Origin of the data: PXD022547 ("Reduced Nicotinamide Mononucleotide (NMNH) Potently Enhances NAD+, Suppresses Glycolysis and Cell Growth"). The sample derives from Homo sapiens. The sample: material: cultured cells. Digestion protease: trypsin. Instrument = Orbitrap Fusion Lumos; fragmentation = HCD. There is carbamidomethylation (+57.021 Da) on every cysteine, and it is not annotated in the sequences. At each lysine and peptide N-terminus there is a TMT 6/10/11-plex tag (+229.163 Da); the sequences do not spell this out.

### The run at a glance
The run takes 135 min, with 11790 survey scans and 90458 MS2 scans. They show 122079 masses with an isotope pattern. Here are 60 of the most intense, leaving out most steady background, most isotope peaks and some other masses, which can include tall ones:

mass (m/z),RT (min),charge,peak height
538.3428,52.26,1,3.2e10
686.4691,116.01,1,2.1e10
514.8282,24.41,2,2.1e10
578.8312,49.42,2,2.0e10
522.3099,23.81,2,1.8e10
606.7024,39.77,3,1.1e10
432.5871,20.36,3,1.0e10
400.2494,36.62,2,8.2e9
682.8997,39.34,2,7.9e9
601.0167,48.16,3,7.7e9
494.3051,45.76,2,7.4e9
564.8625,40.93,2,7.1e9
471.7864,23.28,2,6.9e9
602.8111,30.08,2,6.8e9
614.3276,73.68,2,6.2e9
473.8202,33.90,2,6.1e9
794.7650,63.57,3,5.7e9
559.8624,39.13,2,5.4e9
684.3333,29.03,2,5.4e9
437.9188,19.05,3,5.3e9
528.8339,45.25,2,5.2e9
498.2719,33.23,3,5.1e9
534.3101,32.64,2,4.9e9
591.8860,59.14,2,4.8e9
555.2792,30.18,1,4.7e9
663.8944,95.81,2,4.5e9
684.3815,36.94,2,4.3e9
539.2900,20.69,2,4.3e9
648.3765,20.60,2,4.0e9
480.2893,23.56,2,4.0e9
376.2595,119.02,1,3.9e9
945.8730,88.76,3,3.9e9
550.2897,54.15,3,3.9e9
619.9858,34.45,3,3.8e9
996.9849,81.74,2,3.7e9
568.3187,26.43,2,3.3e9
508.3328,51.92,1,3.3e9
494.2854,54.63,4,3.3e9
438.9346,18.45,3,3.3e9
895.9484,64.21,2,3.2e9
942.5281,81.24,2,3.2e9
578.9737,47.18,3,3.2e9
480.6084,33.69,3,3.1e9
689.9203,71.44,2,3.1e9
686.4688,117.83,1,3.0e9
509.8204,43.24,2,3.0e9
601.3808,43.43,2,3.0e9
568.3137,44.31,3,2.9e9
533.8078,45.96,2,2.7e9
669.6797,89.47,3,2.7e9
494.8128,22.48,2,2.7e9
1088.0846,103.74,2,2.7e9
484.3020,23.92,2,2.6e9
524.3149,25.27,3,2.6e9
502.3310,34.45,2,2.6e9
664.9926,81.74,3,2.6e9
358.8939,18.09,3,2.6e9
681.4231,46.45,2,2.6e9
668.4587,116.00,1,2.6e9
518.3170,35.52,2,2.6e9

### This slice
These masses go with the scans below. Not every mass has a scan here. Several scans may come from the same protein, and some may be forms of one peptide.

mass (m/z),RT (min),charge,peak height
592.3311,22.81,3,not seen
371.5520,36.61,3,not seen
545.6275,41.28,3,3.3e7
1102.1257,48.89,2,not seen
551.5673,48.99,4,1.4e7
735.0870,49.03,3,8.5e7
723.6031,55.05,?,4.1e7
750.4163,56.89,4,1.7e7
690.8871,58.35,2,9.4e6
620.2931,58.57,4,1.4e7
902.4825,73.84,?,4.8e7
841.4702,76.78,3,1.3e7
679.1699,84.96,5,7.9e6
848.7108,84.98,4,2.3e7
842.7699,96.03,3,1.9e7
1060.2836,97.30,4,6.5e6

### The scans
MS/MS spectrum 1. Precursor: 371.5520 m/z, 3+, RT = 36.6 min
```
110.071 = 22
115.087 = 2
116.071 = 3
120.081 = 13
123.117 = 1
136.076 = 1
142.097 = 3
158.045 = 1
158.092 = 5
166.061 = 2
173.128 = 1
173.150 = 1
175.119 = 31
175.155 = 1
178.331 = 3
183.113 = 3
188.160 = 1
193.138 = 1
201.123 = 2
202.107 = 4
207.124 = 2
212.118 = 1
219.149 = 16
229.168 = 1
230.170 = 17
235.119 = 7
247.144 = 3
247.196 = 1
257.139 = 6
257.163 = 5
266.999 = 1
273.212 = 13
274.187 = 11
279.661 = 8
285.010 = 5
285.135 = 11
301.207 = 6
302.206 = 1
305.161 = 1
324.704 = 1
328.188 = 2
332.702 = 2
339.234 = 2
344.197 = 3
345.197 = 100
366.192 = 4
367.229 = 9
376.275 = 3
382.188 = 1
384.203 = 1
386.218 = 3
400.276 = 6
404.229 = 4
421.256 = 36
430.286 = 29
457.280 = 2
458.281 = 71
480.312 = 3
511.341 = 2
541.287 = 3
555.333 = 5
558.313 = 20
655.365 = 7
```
Assignments: y1 175.119; y2 274.187; y3 421.256; y4 558.313; y4^2 279.661; y5 655.365; y5^2 328.188; b1 345.197; b2 458.281; b3 555.333; y1-NH3 158.092; y2-NH3 257.163; y3-NH3 404.229; y4-NH3 541.287; a2 430.286; PH-CO internal 207.124; FV-CO internal 219.149; PH internal 235.119; FV internal 247.144; HF-CO internal 257.139; HF internal 285.135; PHF internal 382.188; HFV internal 384.203; immonium H 110.071; immonium F 120.081; cleaved tag 230.170
First choice: DLPHFVR
Estimated confidence: 0.99

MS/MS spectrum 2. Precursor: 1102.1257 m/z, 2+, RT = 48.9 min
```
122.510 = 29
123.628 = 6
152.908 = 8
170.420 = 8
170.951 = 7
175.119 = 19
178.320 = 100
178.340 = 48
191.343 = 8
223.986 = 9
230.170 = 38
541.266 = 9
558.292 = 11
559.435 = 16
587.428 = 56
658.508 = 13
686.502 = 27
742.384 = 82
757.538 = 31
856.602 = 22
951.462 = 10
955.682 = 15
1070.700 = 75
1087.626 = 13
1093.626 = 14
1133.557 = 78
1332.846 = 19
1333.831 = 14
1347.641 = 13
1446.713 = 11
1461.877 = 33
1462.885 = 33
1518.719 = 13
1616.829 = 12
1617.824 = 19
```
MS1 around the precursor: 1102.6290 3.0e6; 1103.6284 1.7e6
Assignments: y1 175.119; y5 558.292; y7 742.384; y10 1133.557; y12 1347.641; y13 1446.713; y15 1616.829; b1 587.428; b2 686.502; b3 757.538; b4 856.602; b5 955.682; b6 1070.700; b8 1332.846; b9 1461.877; y5-NH3 541.266; a1 559.435; a2 658.508; precursor-NH3^2 1093.626; cleaved tag 230.170; b9 13C 1462.885; y15 13C 1617.824
First choice: KVAVVDYVEPSPQGTR
Estimated confidence: 0.99

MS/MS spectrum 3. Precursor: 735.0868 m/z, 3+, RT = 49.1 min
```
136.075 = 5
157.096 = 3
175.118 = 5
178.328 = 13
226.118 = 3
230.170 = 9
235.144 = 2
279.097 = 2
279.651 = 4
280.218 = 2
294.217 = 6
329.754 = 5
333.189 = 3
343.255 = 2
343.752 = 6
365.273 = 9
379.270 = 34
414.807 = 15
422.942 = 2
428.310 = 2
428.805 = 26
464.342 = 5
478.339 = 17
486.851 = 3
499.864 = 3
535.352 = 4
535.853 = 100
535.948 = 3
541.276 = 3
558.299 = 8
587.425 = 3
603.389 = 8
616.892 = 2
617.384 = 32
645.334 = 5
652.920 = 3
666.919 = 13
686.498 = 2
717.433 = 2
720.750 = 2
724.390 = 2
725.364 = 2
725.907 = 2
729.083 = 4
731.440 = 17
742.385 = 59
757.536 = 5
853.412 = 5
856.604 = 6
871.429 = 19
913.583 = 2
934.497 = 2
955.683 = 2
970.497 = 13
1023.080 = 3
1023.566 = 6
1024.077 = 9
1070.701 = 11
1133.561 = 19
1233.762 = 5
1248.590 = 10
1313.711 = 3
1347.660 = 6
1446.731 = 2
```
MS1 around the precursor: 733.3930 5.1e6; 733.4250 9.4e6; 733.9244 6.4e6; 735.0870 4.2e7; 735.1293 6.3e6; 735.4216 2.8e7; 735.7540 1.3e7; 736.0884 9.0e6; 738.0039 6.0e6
Same neutral mass as scan 2, at another charge and at about the same time. Recurring here: that scan's b4, b6, y1, y5, y7, y10, y12 and y13.
Assignments: y1 175.118; y3 333.189; y5 558.299; y5^2 279.651; y6 645.334; y7 742.385; y8 871.429; y9 970.497; y10 1133.561; y11 1248.590; y12 1347.660; y13 1446.731; b1 587.425; b1^2 294.217; b2 686.498; b2^2 343.752; b3 757.536; b3^2 379.270; b4 856.604; b4^2 428.805; b5^2 478.339; b6 1070.701; b6^2 535.853; b7 1233.762; b7^2 617.384; b8^2 666.919; b9^2 731.440; y5-NH3 541.276; y7-NH3 725.364; y8-H2O 853.412; precursor-H2O^3 729.083; PQ internal 226.118; DY internal 279.097; immonium Y 136.075; cleaved tag 230.170
First choice: KVAVVDYVEPSPQGTR
Estimated confidence: 0.99

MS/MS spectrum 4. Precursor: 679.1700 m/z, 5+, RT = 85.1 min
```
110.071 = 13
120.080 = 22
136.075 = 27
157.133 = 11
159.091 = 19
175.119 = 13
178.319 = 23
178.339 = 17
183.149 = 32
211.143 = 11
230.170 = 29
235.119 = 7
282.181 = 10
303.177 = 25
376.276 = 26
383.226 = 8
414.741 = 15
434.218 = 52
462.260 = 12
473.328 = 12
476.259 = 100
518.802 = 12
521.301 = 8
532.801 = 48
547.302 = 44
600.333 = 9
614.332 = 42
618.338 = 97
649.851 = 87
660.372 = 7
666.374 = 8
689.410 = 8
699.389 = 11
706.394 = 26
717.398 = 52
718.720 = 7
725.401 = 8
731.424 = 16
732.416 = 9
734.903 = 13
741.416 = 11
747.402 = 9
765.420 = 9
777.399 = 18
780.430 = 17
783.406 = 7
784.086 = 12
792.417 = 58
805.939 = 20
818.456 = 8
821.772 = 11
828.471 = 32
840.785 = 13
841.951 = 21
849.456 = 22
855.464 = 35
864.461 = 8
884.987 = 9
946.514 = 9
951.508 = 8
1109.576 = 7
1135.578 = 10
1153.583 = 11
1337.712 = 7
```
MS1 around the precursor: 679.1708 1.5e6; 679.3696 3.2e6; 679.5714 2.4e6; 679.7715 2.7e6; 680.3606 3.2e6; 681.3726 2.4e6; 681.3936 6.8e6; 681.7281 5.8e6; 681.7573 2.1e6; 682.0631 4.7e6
Assignments: y1 175.119; y3 303.177; y4 434.218; y5 547.302; y7 731.424; y8 828.471; y8^2 414.741; y14^2 741.416; y15^2 805.939; y16^2 855.464; b5 717.398; b7 951.508; b7^2 476.259; b8^2 532.801; b9^2 614.332; b10^2 649.851; b11^2 706.394; b12^2 734.903; b13^2 792.417; b14^2 841.951; b20^3 784.086; b21^3 821.772; y14-H2O^2 732.416; b5-H2O 699.389; b13-H2O^2 783.406; PI-CO internal 183.149; PI internal 211.143; PH internal 235.119; PIA internal 282.181; TPIA internal 383.226; immonium H 110.071; immonium Y 136.075; cleaved tag 230.170
First choice: EATSVPHIYAIGDVVEGRPELTPIAIMAGR
Estimated confidence: 0.99

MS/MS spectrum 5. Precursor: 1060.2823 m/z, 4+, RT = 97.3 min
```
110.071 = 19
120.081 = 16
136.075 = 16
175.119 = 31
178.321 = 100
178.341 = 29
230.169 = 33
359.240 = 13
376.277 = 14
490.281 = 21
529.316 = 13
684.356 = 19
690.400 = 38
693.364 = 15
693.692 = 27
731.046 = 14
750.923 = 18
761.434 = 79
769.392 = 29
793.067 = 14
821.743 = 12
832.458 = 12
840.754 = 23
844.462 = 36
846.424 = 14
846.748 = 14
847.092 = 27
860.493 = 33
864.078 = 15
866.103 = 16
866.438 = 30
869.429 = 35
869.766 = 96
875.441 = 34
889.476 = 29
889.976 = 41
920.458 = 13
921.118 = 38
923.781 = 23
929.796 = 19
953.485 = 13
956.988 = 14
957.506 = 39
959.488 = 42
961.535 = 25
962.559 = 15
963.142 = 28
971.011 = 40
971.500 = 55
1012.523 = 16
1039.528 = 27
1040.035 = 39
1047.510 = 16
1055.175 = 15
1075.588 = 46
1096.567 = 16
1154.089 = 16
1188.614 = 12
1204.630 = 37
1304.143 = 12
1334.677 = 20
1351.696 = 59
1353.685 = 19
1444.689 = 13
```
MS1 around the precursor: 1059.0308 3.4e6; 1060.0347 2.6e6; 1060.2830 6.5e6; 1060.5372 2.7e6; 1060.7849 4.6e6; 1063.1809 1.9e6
Assignments: no ion series assigned
First choice: not identified
Several fragments fit a peptide of similar m/z: GLEVTDDSPKYNYHLDSSGSYVFENTVATVMALR/4 at m/z 1060.03, with y1 175.119; y3 359.240; y4 490.281; b3 529.316; y6 690.400; y7 761.434; b6 844.462; b7 959.488; y10 1075.588; y11 1204.630; y12 1351.696

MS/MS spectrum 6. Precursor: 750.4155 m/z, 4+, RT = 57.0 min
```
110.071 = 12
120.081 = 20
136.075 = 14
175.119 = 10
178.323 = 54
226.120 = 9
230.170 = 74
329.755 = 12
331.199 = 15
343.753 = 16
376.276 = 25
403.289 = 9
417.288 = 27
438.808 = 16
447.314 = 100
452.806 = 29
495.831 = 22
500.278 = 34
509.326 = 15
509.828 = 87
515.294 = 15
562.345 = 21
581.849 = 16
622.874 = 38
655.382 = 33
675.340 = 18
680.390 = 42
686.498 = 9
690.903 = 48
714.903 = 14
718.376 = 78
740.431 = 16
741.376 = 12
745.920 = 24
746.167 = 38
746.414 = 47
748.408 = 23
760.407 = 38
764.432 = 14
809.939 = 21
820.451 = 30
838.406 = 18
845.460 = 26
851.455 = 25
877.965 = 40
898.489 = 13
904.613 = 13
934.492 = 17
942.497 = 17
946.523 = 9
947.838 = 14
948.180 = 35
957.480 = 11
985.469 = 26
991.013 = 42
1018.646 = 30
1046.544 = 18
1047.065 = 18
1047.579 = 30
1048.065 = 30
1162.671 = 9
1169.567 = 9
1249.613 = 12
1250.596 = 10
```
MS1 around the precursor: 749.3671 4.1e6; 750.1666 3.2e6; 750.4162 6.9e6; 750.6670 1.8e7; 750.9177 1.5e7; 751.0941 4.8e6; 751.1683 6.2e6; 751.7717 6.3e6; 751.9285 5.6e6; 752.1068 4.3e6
Assignments: y1 376.276; y2 447.314; y3 562.345; y5 748.408; y7^2 581.849; y8^2 655.382; y9^2 690.903; y10^2 740.431; y11^2 820.451; y12^2 877.965; y14^2 991.013; b2 686.498; b2^2 343.753; b3^2 417.288; b4 904.613; b4^2 452.806; b5 1018.646; b5^2 509.828; b7^2 622.874; b8^2 680.390; b9^2 760.407; b10^2 809.939; b11^2 845.460; b17^3 851.455; precursor-H2O^4 745.920; precursor-NH3^4 746.167; immonium F 120.081; cleaved tag 230.170; precursor-NH3^4 13C 746.414
First choice: KVFANPEDCVAFGKGEN[Deamidated]AK
Estimated confidence: 0.99

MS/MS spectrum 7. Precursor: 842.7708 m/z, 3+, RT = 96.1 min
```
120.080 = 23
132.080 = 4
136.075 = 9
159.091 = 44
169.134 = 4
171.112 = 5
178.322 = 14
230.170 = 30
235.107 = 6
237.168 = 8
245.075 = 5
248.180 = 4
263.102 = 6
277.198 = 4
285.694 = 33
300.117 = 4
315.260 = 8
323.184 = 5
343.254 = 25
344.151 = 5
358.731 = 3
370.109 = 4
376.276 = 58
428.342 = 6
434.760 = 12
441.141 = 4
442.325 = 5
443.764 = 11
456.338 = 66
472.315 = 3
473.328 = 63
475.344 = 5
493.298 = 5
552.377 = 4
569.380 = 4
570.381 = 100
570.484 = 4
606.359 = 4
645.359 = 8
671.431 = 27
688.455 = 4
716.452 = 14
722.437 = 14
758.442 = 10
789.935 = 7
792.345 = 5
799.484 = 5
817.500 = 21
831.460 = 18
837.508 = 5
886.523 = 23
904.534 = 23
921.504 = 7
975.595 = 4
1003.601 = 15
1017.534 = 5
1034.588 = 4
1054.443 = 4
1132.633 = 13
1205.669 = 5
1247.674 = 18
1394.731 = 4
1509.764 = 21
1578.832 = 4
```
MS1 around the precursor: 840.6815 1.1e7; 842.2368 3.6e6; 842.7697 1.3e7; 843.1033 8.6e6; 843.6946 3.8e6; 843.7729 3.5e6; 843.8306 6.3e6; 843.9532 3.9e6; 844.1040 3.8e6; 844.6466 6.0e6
Assignments: y1 376.276; y2 473.328; y2^2 237.168; y3 570.381; y3^2 285.694; y4 671.431; y5 831.460; y6 1017.534; b1 343.254; b2 456.338; b4 716.452; b5 817.500; b6 904.534; b7 1003.601; b8 1132.633; b9 1247.674; b10 1394.731; b11 1509.764; b5-H2O 799.484; b6-H2O 886.523; a1 315.260; a2 428.342; a4 688.455; DF-CO internal 235.107; ED internal 245.075; DF internal 263.102; immonium F 120.080; immonium Y 136.075; immonium W 159.091; cleaved tag 230.170
First choice: LIPYTSVEDFDWCTPPK
Estimated confidence: 0.99

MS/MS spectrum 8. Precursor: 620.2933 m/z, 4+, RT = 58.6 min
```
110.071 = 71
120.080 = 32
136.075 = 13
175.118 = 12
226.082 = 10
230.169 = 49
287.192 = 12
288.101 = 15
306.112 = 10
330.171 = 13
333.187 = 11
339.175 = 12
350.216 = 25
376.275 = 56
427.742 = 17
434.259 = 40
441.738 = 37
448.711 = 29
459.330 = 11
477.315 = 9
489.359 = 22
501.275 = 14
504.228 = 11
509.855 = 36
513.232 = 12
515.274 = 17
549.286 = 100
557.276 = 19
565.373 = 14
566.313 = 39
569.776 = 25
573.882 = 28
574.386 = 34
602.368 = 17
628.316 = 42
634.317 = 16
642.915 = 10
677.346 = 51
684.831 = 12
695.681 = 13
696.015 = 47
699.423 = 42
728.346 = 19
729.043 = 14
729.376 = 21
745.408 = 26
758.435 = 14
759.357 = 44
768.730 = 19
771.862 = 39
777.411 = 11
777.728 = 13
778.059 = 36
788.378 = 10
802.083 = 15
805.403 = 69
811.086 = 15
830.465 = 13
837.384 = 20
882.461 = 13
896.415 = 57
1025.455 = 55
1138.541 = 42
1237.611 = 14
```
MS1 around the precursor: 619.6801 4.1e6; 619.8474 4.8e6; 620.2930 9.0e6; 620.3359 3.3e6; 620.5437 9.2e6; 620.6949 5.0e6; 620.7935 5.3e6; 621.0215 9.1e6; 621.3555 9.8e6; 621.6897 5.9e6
Assignments: y1 175.118; y3 333.187; y5 557.276; y6 628.316; y7 759.357; y8 896.415; y8^2 448.711; y9 1025.455; y9^2 513.232; y10 1138.541; y10^2 569.776; y11 1237.611; y12^2 684.831; y13^2 728.346; y14^2 771.862; y15^2 837.384; b1 287.192; b2 434.259; b3 549.286; b4 677.346; b5 805.403; y9-H2O^2 504.228; b5-NH3 788.378; a5 777.411; MSS-H2O internal 288.101; MSS internal 306.112; immonium H 110.071; immonium F 120.080; cleaved tag 230.169
First choice: GFDQQMSSMVIEHMASHGTR
Estimated confidence: 0.99

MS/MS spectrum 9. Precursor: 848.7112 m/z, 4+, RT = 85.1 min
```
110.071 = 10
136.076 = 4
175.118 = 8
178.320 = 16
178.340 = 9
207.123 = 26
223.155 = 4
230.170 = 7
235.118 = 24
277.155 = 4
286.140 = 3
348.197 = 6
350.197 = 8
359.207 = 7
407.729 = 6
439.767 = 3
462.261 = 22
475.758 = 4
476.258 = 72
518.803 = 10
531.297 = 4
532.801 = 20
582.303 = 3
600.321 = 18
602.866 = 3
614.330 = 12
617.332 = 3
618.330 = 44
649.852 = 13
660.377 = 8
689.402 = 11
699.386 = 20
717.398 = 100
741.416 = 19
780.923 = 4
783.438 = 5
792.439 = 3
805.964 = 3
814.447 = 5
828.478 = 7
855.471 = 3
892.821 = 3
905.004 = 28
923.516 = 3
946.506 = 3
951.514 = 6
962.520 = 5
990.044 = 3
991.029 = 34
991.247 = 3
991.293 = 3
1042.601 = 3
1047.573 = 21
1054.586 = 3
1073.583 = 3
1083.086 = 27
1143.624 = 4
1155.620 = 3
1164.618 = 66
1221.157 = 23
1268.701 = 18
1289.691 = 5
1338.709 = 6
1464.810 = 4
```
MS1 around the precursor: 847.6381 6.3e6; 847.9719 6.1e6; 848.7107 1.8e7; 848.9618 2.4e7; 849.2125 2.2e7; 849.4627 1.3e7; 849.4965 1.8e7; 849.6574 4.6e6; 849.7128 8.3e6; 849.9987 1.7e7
The same neutral mass as scan 4, at another charge and at about the same time. Shared peaks include that scan's b7^2, b8^2, b9^2, b10^2, y1, y8, y14^2 and y16^2.
Assignments: y1 175.118; y8 828.478; y10 1042.601; y12 1268.701; y14^2 741.416; y16^2 855.471; y17^2 905.004; y18^2 962.520; y19^2 991.029; y20^2 1047.573; y21^2 1083.086; y22^2 1164.618; y23^2 1221.157; y24^2 1289.691; b1 359.207; b3 531.297; b4 618.330; b5 717.398; b6 814.447; b7 951.514; b7^2 476.258; b8^2 532.801; b9^2 614.330; b10^2 649.852; y14-NH3 1464.810; y22-H2O^2 1155.620; b4-H2O 600.321; b5-H2O 699.386; a5 689.402; a7 923.516; PH-CO internal 207.123; PH internal 235.118; IY internal 277.155; IGD internal 286.140; PHIYA internal 582.303; immonium H 110.071; immonium Y 136.076; cleaved tag 230.170
First choice: EATSVPHIYAIGDVVEGRPELTPIAIMAGR
Estimated confidence: 0.55
Alternative assignments: EATSVPHIYAIGDVVEGRPELTPAIIMAGR (prob. 0.45)
The order of two neighbouring residues is in doubt.

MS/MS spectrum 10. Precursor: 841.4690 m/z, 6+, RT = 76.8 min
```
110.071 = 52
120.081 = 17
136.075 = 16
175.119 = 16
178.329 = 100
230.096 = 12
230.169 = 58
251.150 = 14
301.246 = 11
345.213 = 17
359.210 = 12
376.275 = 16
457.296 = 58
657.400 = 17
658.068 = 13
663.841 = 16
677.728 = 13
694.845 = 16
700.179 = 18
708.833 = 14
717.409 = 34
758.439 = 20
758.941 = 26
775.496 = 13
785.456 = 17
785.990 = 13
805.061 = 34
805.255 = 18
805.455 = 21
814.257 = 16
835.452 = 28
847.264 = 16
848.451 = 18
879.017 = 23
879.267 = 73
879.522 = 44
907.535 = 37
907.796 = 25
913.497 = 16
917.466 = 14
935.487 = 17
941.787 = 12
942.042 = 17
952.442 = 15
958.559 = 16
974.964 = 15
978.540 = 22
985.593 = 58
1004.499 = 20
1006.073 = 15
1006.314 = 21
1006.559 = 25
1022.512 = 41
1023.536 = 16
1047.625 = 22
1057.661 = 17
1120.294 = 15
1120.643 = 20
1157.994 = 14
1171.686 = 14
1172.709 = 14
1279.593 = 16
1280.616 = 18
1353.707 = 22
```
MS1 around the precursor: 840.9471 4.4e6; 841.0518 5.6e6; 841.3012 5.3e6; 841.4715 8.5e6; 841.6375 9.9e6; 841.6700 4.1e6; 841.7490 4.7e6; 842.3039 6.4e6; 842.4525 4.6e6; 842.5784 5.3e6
Assignments: y1 376.275; y9^2 758.439; y11^2 985.593; y11^3 657.400; y22^3 1171.686; b2 457.296; b4 717.409; b5 848.451; b6 935.487; b7 1022.512; b9 1279.593; b10^2 708.833; b6-H2O 917.466; b7-H2O 1004.499; immonium H 110.071; immonium Y 136.075; cleaved tag 230.169; y9^2 13C 758.941
First choice: INPYMSSPCHIEMILTEKEQIVPKPEEEVAQKK via the M+2 peak
Estimated confidence: 0.90

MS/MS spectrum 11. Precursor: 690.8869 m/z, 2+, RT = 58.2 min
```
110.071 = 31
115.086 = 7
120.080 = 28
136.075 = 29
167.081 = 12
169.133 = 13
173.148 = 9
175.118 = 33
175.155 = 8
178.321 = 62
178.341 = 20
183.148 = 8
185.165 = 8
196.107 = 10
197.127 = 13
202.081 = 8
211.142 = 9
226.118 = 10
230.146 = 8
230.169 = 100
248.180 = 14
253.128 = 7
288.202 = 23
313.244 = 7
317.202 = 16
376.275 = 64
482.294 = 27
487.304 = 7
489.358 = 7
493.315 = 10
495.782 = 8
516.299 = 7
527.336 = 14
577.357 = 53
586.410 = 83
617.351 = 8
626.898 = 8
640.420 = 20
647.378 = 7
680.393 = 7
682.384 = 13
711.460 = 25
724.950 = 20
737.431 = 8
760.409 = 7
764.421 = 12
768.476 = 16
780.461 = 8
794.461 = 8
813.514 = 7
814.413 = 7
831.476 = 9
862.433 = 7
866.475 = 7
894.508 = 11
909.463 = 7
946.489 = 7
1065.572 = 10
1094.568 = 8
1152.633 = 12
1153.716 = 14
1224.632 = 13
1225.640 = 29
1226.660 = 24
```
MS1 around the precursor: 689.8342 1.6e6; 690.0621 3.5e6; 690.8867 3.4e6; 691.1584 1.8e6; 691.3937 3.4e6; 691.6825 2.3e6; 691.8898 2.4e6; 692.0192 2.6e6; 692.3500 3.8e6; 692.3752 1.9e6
Assignments: y1 175.118; y2 288.202; b1 317.202; b3 516.299; b4 617.351; b5 764.421; precursor-NH3^2 682.384; immonium F 120.080; cleaved tag 230.169
First choice: SAQTFLSEIR
Estimated confidence: 0.90

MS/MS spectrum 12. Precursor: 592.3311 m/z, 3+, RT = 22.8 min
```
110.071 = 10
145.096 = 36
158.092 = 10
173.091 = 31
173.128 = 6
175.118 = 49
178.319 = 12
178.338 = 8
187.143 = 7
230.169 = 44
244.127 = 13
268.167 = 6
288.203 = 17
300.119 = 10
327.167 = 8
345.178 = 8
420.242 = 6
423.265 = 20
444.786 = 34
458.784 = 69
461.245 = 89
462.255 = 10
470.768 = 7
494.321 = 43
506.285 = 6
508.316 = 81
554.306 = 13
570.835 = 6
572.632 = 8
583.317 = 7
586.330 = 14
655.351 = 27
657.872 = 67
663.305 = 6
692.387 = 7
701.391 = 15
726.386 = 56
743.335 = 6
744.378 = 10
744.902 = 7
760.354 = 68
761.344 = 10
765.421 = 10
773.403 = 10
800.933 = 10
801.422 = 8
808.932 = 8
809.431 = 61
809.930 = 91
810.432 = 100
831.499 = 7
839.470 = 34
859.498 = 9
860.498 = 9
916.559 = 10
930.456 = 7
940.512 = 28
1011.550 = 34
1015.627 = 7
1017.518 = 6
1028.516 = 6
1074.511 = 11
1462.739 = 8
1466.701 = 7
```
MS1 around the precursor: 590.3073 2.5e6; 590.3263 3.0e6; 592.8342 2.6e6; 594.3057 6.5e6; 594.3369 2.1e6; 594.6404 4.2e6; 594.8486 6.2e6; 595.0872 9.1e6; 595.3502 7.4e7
Assignments: y1 175.118; y4 461.245; y6 663.305; y7 760.354; y9 930.456; y11 1074.511; y13^2 744.902; b5^2 423.265; b6 916.559; b6^2 458.784; b7 1015.627; b7^2 508.316; b10^2 657.872; b11^2 701.391; b12^2 765.421; b13^2 800.933; y1-NH3 158.092; y7-NH3 743.335; b11-H2O^2 692.387; precursor-H2O^3 586.330; AVP internal 268.167; PSD internal 300.119; cleaved tag 230.169
First choice: GGKGSAVPSDSQAR
Estimated confidence: 0.99

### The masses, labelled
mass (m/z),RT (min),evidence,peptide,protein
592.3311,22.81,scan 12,GGKGSAVPSDSQAR,SSBP4
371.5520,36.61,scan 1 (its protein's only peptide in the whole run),DLPHFVR,CLP1 (rests on one peptide)
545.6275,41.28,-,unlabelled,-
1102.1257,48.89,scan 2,KVAVVDYVEPSPQGTR,TXNRD2
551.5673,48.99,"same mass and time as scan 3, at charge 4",KVAVVDYVEPSPQGTR,TXNRD2
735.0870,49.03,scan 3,KVAVVDYVEPSPQGTR,TXNRD2
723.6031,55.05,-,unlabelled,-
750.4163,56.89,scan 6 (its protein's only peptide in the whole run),KVFANPEDCVAFGKGEN[Deamidated]AK,MGST1 (rests on one peptide)
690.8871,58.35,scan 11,SAQTFLSEIR,SSBP4 (or a close relative)
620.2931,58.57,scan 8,GFDQQMSSMVIEHMASHGTR,TXNRD2
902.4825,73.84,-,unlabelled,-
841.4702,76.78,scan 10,INPYMSSPCHIEMILTEKEQIVPKPEEEVAQKK via the M+2 peak,RPL17
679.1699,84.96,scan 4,EATSVPHIYAIGDVVEGRPELTPIAIMAGR,TXNRD2
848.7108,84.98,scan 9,EATSVPHIYAIGDVVEGRPELTPIAIMAGR (uncertain),"TXNRD2, if the peptide is right"
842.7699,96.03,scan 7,LIPYTSVEDFDWCTPPK,SMCHD1
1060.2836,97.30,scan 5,unlabelled,-

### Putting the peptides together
- Scans 2, 3, 4 and 8: 3 peptides of Thioredoxin reductase 2, mitochondrial (TXNRD2, Q9NNW7). These scans cover residues 64-79, 255-274 and 347-376 of its 524 residues. Scan 9 may belong here too.
- Scans 11 and 12: 2 peptides of Single-stranded DNA-binding protein 4 (SSBP4, Q9BWG4). These scans cover residues 5-18 and 37-46 of its 385 residues. 1 of the peptides could also come from a close relative.